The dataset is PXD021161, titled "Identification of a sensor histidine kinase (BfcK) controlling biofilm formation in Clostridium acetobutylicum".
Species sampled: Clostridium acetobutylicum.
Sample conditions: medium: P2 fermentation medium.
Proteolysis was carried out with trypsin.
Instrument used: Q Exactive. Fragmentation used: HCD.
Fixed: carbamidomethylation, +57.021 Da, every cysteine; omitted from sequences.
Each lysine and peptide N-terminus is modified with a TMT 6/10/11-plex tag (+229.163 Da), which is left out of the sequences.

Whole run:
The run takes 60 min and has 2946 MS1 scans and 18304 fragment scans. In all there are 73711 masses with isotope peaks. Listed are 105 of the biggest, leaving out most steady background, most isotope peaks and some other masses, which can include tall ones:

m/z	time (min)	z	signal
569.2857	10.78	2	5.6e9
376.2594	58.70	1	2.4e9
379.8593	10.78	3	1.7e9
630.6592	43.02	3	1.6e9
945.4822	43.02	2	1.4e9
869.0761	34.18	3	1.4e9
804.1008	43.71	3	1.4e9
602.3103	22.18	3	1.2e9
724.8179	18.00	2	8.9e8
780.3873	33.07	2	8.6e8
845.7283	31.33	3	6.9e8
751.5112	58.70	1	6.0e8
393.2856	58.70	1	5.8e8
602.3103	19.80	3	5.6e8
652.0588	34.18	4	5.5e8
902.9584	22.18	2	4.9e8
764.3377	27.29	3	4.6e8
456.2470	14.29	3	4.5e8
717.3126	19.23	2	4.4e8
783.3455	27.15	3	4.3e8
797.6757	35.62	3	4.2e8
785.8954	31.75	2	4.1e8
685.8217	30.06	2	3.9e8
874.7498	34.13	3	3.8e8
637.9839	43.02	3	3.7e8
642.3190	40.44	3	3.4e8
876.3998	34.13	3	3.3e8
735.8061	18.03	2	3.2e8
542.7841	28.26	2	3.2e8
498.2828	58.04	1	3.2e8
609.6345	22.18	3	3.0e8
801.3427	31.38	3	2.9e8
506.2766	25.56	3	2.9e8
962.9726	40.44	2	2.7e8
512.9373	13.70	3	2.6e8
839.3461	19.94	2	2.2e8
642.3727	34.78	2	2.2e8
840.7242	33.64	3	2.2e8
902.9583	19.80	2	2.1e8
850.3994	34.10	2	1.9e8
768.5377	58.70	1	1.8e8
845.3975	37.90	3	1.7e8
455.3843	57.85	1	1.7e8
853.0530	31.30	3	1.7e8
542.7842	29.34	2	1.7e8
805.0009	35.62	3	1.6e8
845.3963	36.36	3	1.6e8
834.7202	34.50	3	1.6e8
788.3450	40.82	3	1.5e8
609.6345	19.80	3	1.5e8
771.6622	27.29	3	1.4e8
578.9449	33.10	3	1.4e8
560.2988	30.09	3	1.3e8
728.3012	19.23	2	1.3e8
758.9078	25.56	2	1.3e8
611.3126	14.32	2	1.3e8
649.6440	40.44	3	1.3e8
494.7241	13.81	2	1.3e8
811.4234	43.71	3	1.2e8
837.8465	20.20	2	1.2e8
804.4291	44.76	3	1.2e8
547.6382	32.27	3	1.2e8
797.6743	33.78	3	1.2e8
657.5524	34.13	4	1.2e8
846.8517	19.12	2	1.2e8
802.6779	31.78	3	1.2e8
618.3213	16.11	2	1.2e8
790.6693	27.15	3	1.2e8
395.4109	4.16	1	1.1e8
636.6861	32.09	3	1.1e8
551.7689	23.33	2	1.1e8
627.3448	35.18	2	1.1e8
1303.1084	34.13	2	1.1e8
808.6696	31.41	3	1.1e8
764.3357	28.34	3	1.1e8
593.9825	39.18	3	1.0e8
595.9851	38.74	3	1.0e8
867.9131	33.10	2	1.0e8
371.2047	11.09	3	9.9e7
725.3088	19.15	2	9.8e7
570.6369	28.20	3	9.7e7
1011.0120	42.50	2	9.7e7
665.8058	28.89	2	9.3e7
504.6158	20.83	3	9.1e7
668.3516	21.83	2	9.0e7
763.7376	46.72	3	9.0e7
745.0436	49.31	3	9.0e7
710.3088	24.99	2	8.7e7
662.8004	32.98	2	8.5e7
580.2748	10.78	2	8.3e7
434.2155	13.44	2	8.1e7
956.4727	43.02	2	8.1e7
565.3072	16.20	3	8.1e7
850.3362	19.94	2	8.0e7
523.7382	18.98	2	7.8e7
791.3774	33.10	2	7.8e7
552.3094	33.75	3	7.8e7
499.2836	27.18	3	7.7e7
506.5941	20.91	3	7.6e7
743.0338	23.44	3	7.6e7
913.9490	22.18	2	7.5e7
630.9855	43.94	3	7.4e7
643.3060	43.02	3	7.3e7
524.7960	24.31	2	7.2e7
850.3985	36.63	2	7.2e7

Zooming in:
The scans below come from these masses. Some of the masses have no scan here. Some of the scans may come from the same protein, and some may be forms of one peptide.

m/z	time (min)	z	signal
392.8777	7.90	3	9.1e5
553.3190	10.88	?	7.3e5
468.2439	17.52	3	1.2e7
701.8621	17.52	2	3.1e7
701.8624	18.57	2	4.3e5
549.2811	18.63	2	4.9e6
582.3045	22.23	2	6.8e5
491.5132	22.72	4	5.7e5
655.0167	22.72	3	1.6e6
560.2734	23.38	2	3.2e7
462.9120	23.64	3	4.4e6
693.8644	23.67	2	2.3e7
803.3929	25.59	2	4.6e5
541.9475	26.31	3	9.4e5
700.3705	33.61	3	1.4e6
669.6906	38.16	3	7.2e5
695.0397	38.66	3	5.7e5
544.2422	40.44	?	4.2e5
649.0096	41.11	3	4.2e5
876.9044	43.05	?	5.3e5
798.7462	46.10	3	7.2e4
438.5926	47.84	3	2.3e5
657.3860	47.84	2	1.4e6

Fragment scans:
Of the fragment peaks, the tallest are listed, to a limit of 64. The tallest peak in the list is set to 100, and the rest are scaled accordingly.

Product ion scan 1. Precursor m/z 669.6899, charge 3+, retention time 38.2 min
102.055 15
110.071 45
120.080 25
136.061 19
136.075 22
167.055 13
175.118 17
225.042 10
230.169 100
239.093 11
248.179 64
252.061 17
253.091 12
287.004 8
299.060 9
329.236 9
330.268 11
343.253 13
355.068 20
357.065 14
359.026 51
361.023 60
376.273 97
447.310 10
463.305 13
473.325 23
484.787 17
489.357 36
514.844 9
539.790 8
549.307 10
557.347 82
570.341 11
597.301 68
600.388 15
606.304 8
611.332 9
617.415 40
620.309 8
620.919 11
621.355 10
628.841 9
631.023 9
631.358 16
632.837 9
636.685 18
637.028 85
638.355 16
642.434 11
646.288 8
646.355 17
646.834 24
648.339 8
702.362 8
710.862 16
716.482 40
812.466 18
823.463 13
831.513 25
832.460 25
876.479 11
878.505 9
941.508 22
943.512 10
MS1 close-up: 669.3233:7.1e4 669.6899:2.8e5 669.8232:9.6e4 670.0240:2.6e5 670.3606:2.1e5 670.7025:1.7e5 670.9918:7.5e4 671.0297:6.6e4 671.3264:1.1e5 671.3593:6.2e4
Matched peaks: 102.055 (immonium E) | 110.071 (immonium H) | 230.169 (cleaved tag) | 253.091 (int. HD) | 343.253 (b1) | 376.273 (y1) | 473.325 (a3) | 484.787 (y6(2+)) | 489.357 (y2) | 539.790 (b8-H3PO4(2+)) | 549.307 (y7(2+)) | 570.341 (b4-H3PO4) | 597.301 (b9-H3PO4(2+)) | 600.388 (y3-NH3) | 617.415 (y3) | 637.028 (precursor-H3PO4(3+)) | 646.288 (b9(2+)) | 646.834 (b10-H3PO4(2+)) | 710.862 (b11-H3PO4(2+)) | 716.482 (y4) | 812.466 (b6-H3PO4) | 831.513 (y5) | 941.508 (b7-H3PO4)
Proposed peptide: LSAS[+79.9663]IEEHDVQIK
Conf.: toss-up
Other contenders: LS[+79.9663]ASIEEHDVQIK (long shot)
The doubt is over which residue is modified.

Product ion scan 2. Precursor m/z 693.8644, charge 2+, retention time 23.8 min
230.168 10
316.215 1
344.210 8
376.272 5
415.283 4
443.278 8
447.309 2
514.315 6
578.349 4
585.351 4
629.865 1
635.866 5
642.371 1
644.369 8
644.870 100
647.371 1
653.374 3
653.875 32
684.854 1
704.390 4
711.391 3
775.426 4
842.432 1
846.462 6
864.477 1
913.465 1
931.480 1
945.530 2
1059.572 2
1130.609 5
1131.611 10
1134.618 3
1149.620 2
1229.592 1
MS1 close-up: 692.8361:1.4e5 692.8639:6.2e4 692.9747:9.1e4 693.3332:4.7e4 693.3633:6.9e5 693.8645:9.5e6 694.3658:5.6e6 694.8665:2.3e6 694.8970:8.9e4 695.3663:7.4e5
Matched peaks: 230.168 (cleaved tag) | 316.215 (a1) | 344.210 (b1) | 376.272 (y1) | 415.283 (a2) | 443.278 (b2) | 447.309 (y2) | 514.315 (b3) | 578.349 (y3) | 585.351 (b4) | 642.371 (b5) | 644.870 (precursor-H3PO4(2+)) | 647.371 (y4-H3PO4) | 684.854 (precursor-H2O(2+)) | 704.390 (y5-H3PO4) | 711.391 (b6-H3PO4) | 775.426 (y6-H3PO4) | 842.432 (b7-H3PO4) | 846.462 (y7-H3PO4) | 913.465 (b8-H3PO4) | 945.530 (y8-H3PO4)
Proposed peptide: NVAAGS[+79.9663]MAK
Conf.: near certain

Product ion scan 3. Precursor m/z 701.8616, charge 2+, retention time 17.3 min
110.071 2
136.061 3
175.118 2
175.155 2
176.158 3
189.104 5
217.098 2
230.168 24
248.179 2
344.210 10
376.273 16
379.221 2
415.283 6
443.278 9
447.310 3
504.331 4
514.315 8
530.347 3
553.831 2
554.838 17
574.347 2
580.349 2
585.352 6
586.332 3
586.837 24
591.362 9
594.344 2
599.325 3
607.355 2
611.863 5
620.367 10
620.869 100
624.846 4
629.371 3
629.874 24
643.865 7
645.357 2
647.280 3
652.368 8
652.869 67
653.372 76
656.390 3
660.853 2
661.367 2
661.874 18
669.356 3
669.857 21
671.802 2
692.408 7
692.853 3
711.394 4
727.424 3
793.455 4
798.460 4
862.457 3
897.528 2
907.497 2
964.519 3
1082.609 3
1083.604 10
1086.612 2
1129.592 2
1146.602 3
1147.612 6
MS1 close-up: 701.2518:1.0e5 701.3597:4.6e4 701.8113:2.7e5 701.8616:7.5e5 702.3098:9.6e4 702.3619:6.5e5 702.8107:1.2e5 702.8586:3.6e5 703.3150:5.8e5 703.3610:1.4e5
Against scan 2, this peptide measures about 15.99 Da heavier. Recurring here: scan 2's b1, b2, b3, b4, y1 and y2. Moved by the same mass: that scan's y3 to 594.344.
Matched peaks: 230.168 (cleaved tag) | 344.210 (b1) | 376.273 (y1) | 415.283 (a2) | 443.278 (b2) | 447.310 (y2) | 514.315 (b3) | 530.347 (y3-CH4SO) | 585.352 (b4) | 594.344 (y3) | 652.869 (precursor-H3PO4(2+)) | 653.372 (precursor-H3PO4(2+) M+1) | 669.857 (precursor-CH4SO(2+)) | 692.853 (precursor-H2O(2+)) | 711.394 (b6-H3PO4) | 862.457 (y7-H3PO4)
Proposed peptide: NVAAGS[+79.9663]M[+15.9949]AK
Conf.: near certain

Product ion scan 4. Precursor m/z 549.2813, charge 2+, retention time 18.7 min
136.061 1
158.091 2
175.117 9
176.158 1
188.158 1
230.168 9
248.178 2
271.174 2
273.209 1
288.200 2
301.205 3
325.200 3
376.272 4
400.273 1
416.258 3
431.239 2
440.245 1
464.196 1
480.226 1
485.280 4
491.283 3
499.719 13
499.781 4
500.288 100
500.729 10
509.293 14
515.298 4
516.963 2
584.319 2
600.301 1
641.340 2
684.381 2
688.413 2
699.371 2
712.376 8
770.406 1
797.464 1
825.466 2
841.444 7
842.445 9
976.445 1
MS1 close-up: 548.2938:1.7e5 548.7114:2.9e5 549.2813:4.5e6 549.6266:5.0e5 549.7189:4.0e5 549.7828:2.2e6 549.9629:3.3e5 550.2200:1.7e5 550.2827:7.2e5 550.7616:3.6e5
Matched peaks: 158.091 (y1-NH3) | 175.117 (y1) | 230.168 (cleaved tag) | 271.174 (y2-NH3) | 273.209 (a1) | 288.200 (y2) | 301.205 (b1) | 400.273 (b2) | 416.258 (y4) | 485.280 (y5-H3PO4) | 500.288 (precursor-H3PO4(2+)) | 515.298 (b3) | 584.319 (b4-H3PO4) | 600.301 (y6-H3PO4) | 641.340 (b5-H3PO4) | 699.371 (y7-H3PO4) | 712.376 (b6-H3PO4) | 825.466 (b7-H3PO4)
Proposed peptide: AVDS[+79.9663]GAIR
Conf.: near certain

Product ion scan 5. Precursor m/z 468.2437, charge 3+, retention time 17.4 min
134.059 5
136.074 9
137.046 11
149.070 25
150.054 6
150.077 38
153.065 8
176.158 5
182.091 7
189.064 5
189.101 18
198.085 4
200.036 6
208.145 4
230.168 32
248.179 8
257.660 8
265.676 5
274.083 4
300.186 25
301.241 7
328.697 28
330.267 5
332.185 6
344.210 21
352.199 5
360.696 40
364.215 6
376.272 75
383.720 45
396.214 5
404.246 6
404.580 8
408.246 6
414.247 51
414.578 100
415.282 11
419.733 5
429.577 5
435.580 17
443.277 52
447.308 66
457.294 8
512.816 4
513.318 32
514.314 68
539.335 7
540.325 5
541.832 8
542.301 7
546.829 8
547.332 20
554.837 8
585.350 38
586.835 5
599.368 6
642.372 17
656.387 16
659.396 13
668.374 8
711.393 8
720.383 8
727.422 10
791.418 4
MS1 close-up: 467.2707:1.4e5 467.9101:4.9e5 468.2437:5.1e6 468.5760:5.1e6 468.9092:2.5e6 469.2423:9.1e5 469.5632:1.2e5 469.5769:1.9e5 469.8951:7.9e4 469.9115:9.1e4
The same neutral mass as scan 3, at another charge and at about the same time. Recurring here: scan 3's b1, b2, b3, b4, y1 and y2.
Matched peaks: 230.168 (cleaved tag) | 332.185 (y4-H3PO4(2+)) | 344.210 (b1) | 360.696 (y5-H3PO4(2+)) | 376.272 (y1) | 396.214 (y6-H3PO4(2+)) | 415.282 (a2) | 435.580 (precursor-H3PO4(3+)) | 443.277 (b2) | 447.308 (y2) | 514.314 (b3) | 585.350 (b4) | 642.372 (b5) | 711.393 (b6-H3PO4) | 720.383 (y5-H3PO4) | 791.418 (y6-H3PO4)
Proposed peptide: NVAAGS[+79.9663]M[+15.9949]AK
Conf.: near certain

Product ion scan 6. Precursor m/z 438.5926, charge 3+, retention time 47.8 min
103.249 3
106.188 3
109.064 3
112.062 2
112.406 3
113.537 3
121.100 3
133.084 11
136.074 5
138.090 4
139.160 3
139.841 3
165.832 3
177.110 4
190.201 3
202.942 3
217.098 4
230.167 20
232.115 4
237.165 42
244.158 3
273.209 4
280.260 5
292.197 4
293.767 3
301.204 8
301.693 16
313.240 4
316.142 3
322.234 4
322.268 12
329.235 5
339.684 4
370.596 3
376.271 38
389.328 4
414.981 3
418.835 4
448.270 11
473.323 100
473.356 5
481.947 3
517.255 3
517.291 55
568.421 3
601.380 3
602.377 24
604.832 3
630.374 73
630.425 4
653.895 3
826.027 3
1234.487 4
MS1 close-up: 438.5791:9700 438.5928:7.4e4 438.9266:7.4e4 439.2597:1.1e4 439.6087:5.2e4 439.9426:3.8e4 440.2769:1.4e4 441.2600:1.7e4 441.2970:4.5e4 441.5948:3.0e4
Matched peaks: 230.167 (cleaved tag) | 237.165 (y2(2+)) | 273.209 (a1) | 301.204 (b1) | 376.271 (y1) | 448.270 (b2) | 473.323 (y2) | 517.291 (b3-H3PO4) | 630.374 (b4-H3PO4)
Proposed peptide: AFS[+79.9663]ILPK
Conf.: near certain

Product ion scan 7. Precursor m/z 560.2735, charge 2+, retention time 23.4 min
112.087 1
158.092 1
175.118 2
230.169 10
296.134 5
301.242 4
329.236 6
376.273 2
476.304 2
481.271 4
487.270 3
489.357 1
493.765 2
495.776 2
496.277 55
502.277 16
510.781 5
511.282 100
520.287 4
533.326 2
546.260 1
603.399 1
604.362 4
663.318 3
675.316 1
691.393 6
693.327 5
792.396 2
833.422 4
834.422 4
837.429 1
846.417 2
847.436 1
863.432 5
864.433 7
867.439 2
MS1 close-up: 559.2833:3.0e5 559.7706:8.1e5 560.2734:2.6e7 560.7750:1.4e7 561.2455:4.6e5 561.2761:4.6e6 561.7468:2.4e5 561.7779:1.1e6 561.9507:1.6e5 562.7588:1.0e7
Matched peaks: 112.087 (immonium R-NH3) | 158.092 (y1-NH3) | 175.118 (y1) | 230.169 (cleaved tag) | 301.242 (a1) | 329.236 (b1) | 476.304 (b2) | 511.282 (precursor-H3PO4(2+)) | 533.326 (b3) | 546.260 (y6-H3PO4) | 604.362 (b4) | 691.393 (b5) | 693.327 (y7-H3PO4)
Proposed peptide: VFGASSS[+79.9663]R
Conf.: toss-up
Other contenders: VFGASS[+79.9663]SR (toss-up); VFGAS[+79.9663]SSR (long shot)
The doubt is over which residue is modified.

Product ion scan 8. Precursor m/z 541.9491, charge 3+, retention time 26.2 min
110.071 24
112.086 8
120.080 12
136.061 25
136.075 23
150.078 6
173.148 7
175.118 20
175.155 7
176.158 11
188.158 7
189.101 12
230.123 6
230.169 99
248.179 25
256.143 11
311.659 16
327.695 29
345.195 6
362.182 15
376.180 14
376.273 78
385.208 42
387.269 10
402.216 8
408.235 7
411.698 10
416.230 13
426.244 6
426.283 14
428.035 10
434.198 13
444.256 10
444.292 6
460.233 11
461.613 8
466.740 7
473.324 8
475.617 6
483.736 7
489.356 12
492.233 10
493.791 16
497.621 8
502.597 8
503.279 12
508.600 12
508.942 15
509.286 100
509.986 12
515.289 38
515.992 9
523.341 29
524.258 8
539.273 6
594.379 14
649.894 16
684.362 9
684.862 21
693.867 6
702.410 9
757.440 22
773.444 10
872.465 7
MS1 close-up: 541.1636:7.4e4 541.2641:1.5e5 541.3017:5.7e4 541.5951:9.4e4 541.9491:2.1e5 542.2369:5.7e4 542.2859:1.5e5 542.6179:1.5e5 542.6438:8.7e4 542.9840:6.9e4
Matched peaks: 112.086 (immonium R-NH3) | 120.080 (immonium F) | 136.075 (immonium Y) | 230.169 (cleaved tag) | 327.695 (b4-H3PO4(2+)) | 376.273 (y1) | 385.208 (b5-H3PO4(2+)) | 434.198 (b5(2+)) | 466.740 (b6-H3PO4(2+)) | 509.286 (precursor-H3PO4(3+)) | 523.341 (y2) | 594.379 (y3) | 757.440 (y4) | 872.465 (y5)
Proposed peptide: GRQT[+79.9663]DYAFK
Conf.: near certain

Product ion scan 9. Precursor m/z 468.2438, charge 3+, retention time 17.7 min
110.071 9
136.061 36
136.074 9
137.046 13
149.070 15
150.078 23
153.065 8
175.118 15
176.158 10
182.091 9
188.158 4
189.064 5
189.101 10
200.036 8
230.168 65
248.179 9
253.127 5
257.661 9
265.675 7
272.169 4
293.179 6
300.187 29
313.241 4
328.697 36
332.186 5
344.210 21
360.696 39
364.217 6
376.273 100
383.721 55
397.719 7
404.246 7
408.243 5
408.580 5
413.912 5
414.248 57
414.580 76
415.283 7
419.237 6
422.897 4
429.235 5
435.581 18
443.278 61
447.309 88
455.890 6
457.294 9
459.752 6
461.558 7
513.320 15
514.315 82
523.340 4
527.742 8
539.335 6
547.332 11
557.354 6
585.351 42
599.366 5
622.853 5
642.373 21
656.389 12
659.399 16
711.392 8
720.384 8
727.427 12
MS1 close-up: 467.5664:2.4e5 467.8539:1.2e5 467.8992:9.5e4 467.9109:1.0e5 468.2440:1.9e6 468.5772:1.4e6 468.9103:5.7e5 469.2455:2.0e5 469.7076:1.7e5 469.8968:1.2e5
The same precursor as scan 5 and at about the same time. Recurring here: scan 5's b1, b2, b3, b4, b5, y1 and y2.
Matched peaks: 230.168 (cleaved tag) | 332.186 (y4-H3PO4(2+)) | 344.210 (b1) | 360.696 (y5-H3PO4(2+)) | 376.273 (y1) | 415.283 (a2) | 435.581 (precursor-H3PO4(3+)) | 443.278 (b2) | 447.309 (y2) | 514.315 (b3) | 557.354 (a4) | 585.351 (b4) | 642.373 (b5) | 711.392 (b6-H3PO4) | 720.384 (y5-H3PO4)
Proposed peptide: NVAAGS[+79.9663]M[+15.9949]AK
Conf.: near certain

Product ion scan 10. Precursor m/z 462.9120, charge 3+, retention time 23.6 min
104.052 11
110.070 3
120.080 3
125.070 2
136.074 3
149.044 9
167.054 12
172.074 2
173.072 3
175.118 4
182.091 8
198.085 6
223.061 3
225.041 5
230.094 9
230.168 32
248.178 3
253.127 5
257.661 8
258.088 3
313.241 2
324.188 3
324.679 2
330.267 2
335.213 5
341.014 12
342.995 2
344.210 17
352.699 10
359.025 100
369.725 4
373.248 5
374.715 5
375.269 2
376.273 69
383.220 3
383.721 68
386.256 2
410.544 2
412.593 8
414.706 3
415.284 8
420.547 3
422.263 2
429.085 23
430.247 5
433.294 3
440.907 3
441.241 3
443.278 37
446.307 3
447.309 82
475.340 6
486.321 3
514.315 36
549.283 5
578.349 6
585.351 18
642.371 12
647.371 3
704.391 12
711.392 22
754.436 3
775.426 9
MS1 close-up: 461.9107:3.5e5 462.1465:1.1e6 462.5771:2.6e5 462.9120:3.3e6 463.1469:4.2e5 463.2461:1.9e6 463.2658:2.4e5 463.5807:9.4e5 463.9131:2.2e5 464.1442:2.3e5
Same neutral mass as scan 2, in a different charge state and at about the same time. Recurring here: scan 2's b1, b2, b3, b4, b5, y1, y2 and y3.
Matched peaks: 104.052 (immonium M) | 230.168 (cleaved tag) | 324.188 (y4-H3PO4(2+)) | 344.210 (b1) | 352.699 (y5-H3PO4(2+)) | 376.273 (y1) | 415.284 (a2) | 430.247 (precursor-H3PO4(3+)) | 443.278 (b2) | 447.309 (y2) | 486.321 (a3) | 514.315 (b3) | 578.349 (y3) | 585.351 (b4) | 642.371 (b5) | 647.371 (y4-H3PO4) | 704.391 (y5-H3PO4) | 711.392 (b6-H3PO4) | 775.426 (y6-H3PO4)
Proposed peptide: NVAAGS[+79.9663]MAK
Conf.: near certain

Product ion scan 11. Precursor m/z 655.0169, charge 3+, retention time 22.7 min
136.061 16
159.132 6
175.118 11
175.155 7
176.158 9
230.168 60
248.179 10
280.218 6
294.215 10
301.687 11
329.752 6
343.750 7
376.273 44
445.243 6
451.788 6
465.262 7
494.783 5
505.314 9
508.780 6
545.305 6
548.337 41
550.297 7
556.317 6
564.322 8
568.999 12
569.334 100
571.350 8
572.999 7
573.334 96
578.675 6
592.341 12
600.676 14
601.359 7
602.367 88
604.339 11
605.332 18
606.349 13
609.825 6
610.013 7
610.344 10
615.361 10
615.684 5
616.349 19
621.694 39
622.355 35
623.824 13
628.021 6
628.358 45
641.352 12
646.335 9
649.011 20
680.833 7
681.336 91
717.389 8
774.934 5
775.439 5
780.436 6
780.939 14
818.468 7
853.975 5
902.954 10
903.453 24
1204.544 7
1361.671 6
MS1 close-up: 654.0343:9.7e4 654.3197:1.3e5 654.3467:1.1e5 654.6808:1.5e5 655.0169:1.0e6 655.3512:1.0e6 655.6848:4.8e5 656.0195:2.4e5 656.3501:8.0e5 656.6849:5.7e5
Matched peaks: 230.168 (cleaved tag) | 294.215 (b1(2+)) | 301.687 (y3(2+)) | 343.750 (b2(2+)) | 376.273 (y1) | 465.262 (b3(2+)) | 505.314 (y2) | 508.780 (b4(2+)) | 550.297 (b5-H2O(2+)) | 602.367 (y3) | 622.355 (precursor-H3PO4(3+)) | 623.824 (b6(2+)) | 649.011 (precursor-H2O(3+)) | 681.336 (b7(2+)) | 717.389 (y4) | 1361.671 (b7)
Proposed peptide: KVY[+79.9663]STEDPEK
Conf.: near certain

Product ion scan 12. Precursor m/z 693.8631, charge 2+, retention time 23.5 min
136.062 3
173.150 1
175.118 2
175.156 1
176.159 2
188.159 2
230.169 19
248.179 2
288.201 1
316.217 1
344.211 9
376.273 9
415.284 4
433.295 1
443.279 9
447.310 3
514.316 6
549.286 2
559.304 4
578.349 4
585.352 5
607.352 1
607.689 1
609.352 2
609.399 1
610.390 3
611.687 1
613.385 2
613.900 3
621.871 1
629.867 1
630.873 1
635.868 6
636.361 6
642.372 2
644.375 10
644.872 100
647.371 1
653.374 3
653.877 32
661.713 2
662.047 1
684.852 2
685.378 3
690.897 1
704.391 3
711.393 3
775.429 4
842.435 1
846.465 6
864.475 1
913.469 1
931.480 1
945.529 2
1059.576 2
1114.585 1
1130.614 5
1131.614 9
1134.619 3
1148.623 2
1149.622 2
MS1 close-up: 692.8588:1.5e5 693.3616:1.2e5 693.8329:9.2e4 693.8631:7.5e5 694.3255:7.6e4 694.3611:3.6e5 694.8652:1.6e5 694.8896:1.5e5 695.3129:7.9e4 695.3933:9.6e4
The same neutral mass as scan 10, at another charge and at about the same time. The peaks in common include scan 10's b1, b2, b3, b4, b5, y1, y2 and y3.
Matched peaks: 230.169 (cleaved tag) | 316.217 (a1) | 344.211 (b1) | 376.273 (y1) | 415.284 (a2) | 443.279 (b2) | 447.310 (y2) | 514.316 (b3) | 578.349 (y3) | 585.352 (b4) | 642.372 (b5) | 644.872 (precursor-H3PO4(2+)) | 647.371 (y4-H3PO4) | 684.852 (precursor-H2O(2+)) | 704.391 (y5-H3PO4) | 711.393 (b6-H3PO4) | 775.429 (y6-H3PO4) | 842.435 (b7-H3PO4) | 846.465 (y7-H3PO4) | 913.469 (b8-H3PO4) | 945.529 (y8-H3PO4)
Proposed peptide: NVAAGS[+79.9663]MAK
Conf.: near certain

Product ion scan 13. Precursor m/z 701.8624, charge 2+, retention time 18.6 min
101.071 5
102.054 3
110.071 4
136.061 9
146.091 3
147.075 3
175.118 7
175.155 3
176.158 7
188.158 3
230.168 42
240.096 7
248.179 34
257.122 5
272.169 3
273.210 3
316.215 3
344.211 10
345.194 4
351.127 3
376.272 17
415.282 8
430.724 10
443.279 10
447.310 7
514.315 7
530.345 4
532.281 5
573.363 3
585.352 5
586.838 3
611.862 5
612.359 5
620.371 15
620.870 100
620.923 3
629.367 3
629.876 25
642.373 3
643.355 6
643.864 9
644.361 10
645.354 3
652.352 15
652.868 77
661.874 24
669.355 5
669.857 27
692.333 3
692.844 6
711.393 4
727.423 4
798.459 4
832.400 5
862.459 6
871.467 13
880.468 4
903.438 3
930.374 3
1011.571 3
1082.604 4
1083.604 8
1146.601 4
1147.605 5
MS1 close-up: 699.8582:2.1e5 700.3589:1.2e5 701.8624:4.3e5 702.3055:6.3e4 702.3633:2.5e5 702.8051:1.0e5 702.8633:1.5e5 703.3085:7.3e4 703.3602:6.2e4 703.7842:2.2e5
Same neutral mass as scan 9, in a different charge state. Recurring here: that scan's b1, b2, b3, b4, b5, y1 and y2.
Matched peaks: 230.168 (cleaved tag) | 316.215 (a1) | 344.211 (b1) | 376.272 (y1) | 415.282 (a2) | 443.279 (b2) | 447.310 (y2) | 514.315 (b3) | 530.345 (y3-CH4SO) | 585.352 (b4) | 642.373 (b5) | 652.868 (precursor-H3PO4(2+)) | 669.857 (precursor-CH4SO(2+)) | 711.393 (b6-H3PO4) | 862.459 (y7-H3PO4)
Proposed peptide: NVAAGS[+79.9663]M[+15.9949]AK
Conf.: near certain

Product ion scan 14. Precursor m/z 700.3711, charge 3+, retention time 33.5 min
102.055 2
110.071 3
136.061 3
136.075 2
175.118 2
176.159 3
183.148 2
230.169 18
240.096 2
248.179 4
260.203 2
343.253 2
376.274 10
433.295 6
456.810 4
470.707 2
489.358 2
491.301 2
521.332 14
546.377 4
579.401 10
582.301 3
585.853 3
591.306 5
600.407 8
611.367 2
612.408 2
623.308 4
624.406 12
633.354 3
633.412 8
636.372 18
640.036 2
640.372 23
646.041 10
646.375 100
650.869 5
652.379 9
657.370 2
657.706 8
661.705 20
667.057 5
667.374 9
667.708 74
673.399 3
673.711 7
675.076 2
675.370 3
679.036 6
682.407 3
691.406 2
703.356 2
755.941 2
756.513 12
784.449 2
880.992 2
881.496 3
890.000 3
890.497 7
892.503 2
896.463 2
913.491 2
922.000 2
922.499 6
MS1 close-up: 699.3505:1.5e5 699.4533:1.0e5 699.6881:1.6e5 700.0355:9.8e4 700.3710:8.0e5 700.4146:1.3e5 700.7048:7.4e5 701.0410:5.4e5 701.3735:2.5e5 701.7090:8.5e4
Matched peaks: 102.055 (immonium E) | 230.169 (cleaved tag) | 376.274 (y1) | 433.295 (y2) | 456.810 (y6(2+)) | 521.332 (y7(2+)) | 546.377 (y3) | 585.853 (y8(2+)) | 611.367 (b5-CH4SO) | 623.308 (b10-H3PO4(2+)) | 667.708 (precursor-H3PO4(3+)) | 675.370 (b5) | 679.036 (precursor-CH4SO(3+)) | 755.941 (y12-H3PO4(2+)) | 756.513 (y5) | 784.449 (y13-H3PO4(2+))
Proposed peptide: GM[+15.9949]GALS[+79.9663]SEERPIIGK
Conf.: likely
Other contenders: GM[+15.9949]GALSS[+79.9663]EERPIIGK (long shot)
The doubt is over which residue is modified.

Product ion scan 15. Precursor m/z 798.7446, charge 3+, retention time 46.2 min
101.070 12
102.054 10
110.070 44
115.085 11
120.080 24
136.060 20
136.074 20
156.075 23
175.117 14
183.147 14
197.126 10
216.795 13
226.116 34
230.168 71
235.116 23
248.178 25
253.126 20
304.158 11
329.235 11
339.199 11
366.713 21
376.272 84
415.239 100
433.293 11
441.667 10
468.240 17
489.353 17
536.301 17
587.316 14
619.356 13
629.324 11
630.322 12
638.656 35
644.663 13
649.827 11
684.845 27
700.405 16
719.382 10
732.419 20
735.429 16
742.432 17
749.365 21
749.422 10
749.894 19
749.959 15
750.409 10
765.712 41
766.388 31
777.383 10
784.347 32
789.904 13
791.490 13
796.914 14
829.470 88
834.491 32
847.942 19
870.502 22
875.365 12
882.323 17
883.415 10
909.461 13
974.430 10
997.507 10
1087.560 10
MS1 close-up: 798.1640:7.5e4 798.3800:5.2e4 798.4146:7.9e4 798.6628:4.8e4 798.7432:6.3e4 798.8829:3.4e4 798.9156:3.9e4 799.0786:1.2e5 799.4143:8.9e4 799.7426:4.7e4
Matched peaks: 102.054 (immonium E) | 230.168 (cleaved tag) | 366.713 (y4(2+)) | 376.272 (y1) | 415.239 (y5(2+)) | 536.301 (y2) | 587.316 (b3) | 700.405 (b4) | 732.419 (y4) | 829.470 (y5) | 870.502 (b6)
Proposed peptide: ELDLVAM[+15.9949]S[+79.9663]PNAVPPVCK
Conf.: likely

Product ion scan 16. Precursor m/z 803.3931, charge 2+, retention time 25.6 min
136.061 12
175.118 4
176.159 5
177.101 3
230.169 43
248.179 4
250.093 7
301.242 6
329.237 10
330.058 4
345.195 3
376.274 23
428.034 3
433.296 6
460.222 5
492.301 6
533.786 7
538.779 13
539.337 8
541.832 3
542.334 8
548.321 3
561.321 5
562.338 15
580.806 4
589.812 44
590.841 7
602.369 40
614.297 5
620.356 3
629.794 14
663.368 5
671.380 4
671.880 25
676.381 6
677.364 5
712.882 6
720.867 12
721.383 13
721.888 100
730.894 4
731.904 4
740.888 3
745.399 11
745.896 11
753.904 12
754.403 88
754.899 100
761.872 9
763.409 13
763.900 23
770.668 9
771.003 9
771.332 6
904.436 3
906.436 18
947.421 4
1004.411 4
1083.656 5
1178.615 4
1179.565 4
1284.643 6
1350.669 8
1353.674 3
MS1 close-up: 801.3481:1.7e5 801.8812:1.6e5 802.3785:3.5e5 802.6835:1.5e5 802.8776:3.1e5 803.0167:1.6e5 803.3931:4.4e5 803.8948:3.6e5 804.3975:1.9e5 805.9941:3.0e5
Against scan 11, the neutral mass is about 357.26 Da lighter. Shared peaks include scan 11's y1 and y3. Shifted by that mass: that scan's b7 to 1004.411 (b6 here).
Matched peaks: 230.169 (cleaved tag) | 301.242 (a1) | 329.237 (b1) | 376.274 (y1) | 492.301 (b2) | 561.321 (b3-H3PO4) | 602.369 (y3) | 754.403 (precursor-H3PO4(2+)) | 754.899 (precursor-H3PO4(2+) M+1) | 906.436 (b6-H3PO4) | 1004.411 (b6) | 1179.565 (y8-H3PO4)
Proposed peptide: VYS[+79.9663]TEDPEK
Conf.: very likely
Other contenders: VYST[+79.9663]EDPEK (long shot)
The doubt is over which residue is modified.

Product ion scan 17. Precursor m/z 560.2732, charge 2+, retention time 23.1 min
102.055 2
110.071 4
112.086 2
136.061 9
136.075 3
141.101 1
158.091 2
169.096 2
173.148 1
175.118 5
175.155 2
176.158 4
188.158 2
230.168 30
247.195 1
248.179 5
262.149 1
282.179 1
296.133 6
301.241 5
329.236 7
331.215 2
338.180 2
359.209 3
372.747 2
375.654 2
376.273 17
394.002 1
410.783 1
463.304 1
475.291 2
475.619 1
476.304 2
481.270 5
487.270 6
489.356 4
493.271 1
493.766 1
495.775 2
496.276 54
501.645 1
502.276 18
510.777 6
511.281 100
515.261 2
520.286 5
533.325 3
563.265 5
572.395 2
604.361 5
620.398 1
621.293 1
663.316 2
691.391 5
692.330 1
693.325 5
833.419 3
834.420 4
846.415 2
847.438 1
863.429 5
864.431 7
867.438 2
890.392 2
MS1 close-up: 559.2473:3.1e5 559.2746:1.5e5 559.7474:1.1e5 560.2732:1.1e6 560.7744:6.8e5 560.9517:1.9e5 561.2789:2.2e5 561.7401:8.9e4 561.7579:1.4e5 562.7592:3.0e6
Matched peaks: 112.086 (immonium R-NH3) | 158.091 (y1-NH3) | 175.118 (y1) | 230.168 (cleaved tag) | 262.149 (y2) | 301.241 (a1) | 329.236 (b1) | 476.304 (b2) | 511.281 (precursor-H3PO4(2+)) | 533.325 (b3) | 604.361 (b4) | 691.391 (b5) | 693.325 (y7-H3PO4) | 847.438 (b7-H3PO4)
Proposed peptide: VFGASS[+79.9663]SR
Conf.: very likely
Other contenders: VFGASSS[+79.9663]R (long shot); VFGAS[+79.9663]SSR (long shot)
The doubt is over which residue is modified.

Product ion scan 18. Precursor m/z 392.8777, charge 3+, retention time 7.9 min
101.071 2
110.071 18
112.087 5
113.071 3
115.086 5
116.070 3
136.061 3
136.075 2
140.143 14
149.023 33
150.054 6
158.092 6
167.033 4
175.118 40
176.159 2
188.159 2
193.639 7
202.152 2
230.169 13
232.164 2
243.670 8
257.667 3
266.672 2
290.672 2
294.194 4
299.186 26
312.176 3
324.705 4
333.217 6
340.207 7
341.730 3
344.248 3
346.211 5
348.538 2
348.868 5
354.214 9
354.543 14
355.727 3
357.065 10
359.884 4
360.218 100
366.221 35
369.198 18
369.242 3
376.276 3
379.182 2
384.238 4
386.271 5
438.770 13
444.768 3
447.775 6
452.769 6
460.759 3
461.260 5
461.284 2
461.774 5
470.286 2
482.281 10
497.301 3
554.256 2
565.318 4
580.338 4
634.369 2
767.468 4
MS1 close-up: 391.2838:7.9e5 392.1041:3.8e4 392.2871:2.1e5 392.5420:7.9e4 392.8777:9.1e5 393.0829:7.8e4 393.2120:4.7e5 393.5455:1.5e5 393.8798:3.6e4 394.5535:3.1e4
Matched peaks: 101.071 (immonium Q) | 110.071 (immonium H) | 112.087 (immonium R-NH3) | 158.092 (y1-NH3) | 175.118 (y1) | 193.639 (b1(2+)) | 230.169 (cleaved tag) | 257.667 (b2(2+)) | 299.186 (b3-H3PO4(2+)) | 312.176 (y2) | 355.727 (b4-H3PO4(2+)) | 360.218 (precursor-H3PO4(3+)) | 369.198 (y3) | 384.238 (b5-H3PO4(2+)) | 386.271 (b1) | 452.769 (b6-H3PO4(2+)) | 482.281 (y4) | 497.301 (b2-NH3) | 565.318 (y5-H3PO4) | 767.468 (b5-H3PO4)
Proposed peptide: RQT[+79.9663]IGHR
Conf.: near certain

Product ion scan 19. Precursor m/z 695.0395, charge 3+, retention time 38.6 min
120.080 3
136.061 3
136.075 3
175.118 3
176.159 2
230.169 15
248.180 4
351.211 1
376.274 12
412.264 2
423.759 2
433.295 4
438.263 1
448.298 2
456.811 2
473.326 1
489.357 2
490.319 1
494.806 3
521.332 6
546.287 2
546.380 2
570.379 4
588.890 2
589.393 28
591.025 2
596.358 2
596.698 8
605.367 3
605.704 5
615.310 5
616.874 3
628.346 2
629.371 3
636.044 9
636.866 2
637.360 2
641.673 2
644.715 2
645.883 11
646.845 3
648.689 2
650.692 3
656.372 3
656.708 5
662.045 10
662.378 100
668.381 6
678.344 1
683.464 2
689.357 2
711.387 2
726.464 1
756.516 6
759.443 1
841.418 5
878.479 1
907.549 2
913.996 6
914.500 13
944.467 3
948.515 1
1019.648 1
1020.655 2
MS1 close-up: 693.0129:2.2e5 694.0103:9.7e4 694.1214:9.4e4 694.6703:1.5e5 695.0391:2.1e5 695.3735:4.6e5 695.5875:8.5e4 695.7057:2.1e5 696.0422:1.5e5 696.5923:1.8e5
Matched peaks: 230.169 (cleaved tag) | 376.274 (y1) | 433.295 (y2) | 448.298 (y6-NH3(2+)) | 456.811 (y6(2+)) | 521.332 (y7(2+)) | 546.287 (b4) | 546.380 (y3) | 615.310 (b10-H3PO4(2+)) | 629.371 (y9(2+)) | 662.378 (precursor-H3PO4(3+)) | 689.357 (precursor-NH3(3+)) | 756.516 (y5) | 944.467 (b8-H3PO4)
Proposed peptide: GMGALS[+79.9663]SEERPIIGK
Conf.: very likely
Other contenders: GMGALSS[+79.9663]EERPIIGK (long shot)
The doubt is over which residue is modified.

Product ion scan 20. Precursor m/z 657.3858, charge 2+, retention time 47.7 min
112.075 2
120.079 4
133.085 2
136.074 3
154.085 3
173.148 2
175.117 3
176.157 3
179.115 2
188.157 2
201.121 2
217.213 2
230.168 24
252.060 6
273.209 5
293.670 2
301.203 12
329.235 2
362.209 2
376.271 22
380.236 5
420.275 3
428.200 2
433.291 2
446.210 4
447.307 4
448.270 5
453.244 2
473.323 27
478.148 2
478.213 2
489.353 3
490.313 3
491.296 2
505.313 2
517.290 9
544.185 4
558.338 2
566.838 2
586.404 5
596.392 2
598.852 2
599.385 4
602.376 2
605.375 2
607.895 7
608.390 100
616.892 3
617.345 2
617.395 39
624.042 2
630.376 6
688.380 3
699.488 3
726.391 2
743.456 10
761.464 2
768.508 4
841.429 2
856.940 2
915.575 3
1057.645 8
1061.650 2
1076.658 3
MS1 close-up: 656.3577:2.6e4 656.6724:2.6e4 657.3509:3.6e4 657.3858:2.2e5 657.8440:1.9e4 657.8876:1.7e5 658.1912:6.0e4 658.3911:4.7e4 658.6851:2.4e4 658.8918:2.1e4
Same neutral mass as scan 6, in a different charge state and at about the same time. Shared peaks include scan 6's b1, b2, y1 and y2.
Matched peaks: 120.079 (immonium F) | 230.168 (cleaved tag) | 273.209 (a1) | 301.203 (b1) | 376.271 (y1) | 420.275 (a2) | 448.270 (b2) | 473.323 (y2) | 517.290 (b3-H3PO4) | 586.404 (y3) | 608.390 (precursor-H3PO4(2+)) | 630.376 (b4-H3PO4) | 699.488 (y4) | 743.456 (b5-H3PO4) | 768.508 (y5-H3PO4) | 841.429 (b5) | 915.575 (y6-H3PO4)
Proposed peptide: AFS[+79.9663]ILPK
Conf.: near certain

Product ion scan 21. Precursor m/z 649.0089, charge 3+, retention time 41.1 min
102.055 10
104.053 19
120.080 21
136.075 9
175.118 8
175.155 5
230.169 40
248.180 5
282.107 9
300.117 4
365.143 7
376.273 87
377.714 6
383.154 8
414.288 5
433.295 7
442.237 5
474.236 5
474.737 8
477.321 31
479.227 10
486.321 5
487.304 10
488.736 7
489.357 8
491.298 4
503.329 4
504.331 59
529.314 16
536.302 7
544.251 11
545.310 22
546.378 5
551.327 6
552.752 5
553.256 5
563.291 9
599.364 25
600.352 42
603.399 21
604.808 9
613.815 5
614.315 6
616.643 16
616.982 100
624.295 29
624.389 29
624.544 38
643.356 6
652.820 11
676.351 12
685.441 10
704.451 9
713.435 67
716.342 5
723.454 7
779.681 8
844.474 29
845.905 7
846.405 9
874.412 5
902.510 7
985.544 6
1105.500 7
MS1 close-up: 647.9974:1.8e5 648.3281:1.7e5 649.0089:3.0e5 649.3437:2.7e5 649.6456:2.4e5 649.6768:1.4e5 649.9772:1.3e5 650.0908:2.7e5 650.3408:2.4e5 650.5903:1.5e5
Matched peaks: 104.053 (immonium M) | 230.169 (cleaved tag) | 376.273 (y1) | 414.288 (b2) | 486.321 (y2-H2O) | 487.304 (y2-NH3) | 504.331 (y2) | 529.314 (b3) | 600.352 (b4) | 603.399 (y3) | 685.441 (a5) | 704.451 (y4) | 713.435 (b5) | 844.474 (b6) | 902.510 (y6-H3PO4)
Proposed peptide: AIDAIMTT[+79.9663]DTVQK
Conf.: likely
Other contenders: AIDAIMT[+79.9663]TDTVQK (long shot); AIDAIMTTDT[+79.9663]VQK (long shot)
The doubt is over which residue is modified.

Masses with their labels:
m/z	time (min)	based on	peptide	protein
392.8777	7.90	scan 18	RQT[+79.9663]IGHR	pheS
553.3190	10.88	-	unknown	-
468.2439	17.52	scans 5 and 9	NVAAGS[+79.9663]M[+15.9949]AK	purC
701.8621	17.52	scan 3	NVAAGS[+79.9663]M[+15.9949]AK	purC
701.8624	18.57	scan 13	NVAAGS[+79.9663]M[+15.9949]AK	purC
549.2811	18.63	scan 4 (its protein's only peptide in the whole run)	AVDS[+79.9663]GAIR	Transporter (Q97FK9) (rests on one peptide)
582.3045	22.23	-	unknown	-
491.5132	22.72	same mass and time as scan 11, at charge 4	KVY[+79.9663]STEDPEK	purC
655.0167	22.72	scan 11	KVY[+79.9663]STEDPEK	purC
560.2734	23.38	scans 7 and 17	VFGASS[+79.9663]SR (site uncertain)	argJ1
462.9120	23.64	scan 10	NVAAGS[+79.9663]MAK	purC
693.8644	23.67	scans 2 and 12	NVAAGS[+79.9663]MAK	purC
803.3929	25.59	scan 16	VYS[+79.9663]TEDPEK (site uncertain)	purC
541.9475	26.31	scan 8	GRQT[+79.9663]DYAFK	infC
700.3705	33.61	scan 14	GM[+15.9949]GALS[+79.9663]SEERPIIGK (site uncertain)	pheS
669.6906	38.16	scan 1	LSAS[+79.9663]IEEHDVQIK (site uncertain)	infC
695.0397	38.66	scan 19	GMGALS[+79.9663]SEERPIIGK (site uncertain)	pheS
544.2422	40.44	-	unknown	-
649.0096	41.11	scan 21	AIDAIMTT[+79.9663]DTVQK (site uncertain)	argJ1
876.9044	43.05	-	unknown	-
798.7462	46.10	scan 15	ELDLVAM[+15.9949]S[+79.9663]PNAVPPVCK (uncertain)	infC, if the peptide is right
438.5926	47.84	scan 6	AFS[+79.9663]ILPK	argJ1
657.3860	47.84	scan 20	AFS[+79.9663]ILPK	argJ1

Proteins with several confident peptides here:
- Scans 1 and 8: 2 peptides of Translation initiation factor IF-3 (infC, Q97GK5). These scans cover residues 95-107 and 129-137 of its 175 residues. Scan 15 may belong here too.
- Scans 2, 3, 5, 9, 10, 11, 12, 13 and 16: 3 peptides of Phosphoribosylaminoimidazole-succinocarboxamide synthase (purC, Q97J95). These scans cover residues 14-23 and 95-103 of its 235 residues.
- Scans 6, 7, 17, 20 and 21: 3 peptides of Arginine biosynthesis bifunctional protein ArgJ 1 (argJ1, Q97GH6). These scans cover residues 136-142, 148-160 and 287-294 of its 408 residues.
- Scans 14, 18 and 19: 2 peptides of Phenylalanine--tRNA ligase alpha subunit (pheS, Q97GK9). These scans cover residues 45-59 and 101-107 of its 339 residues.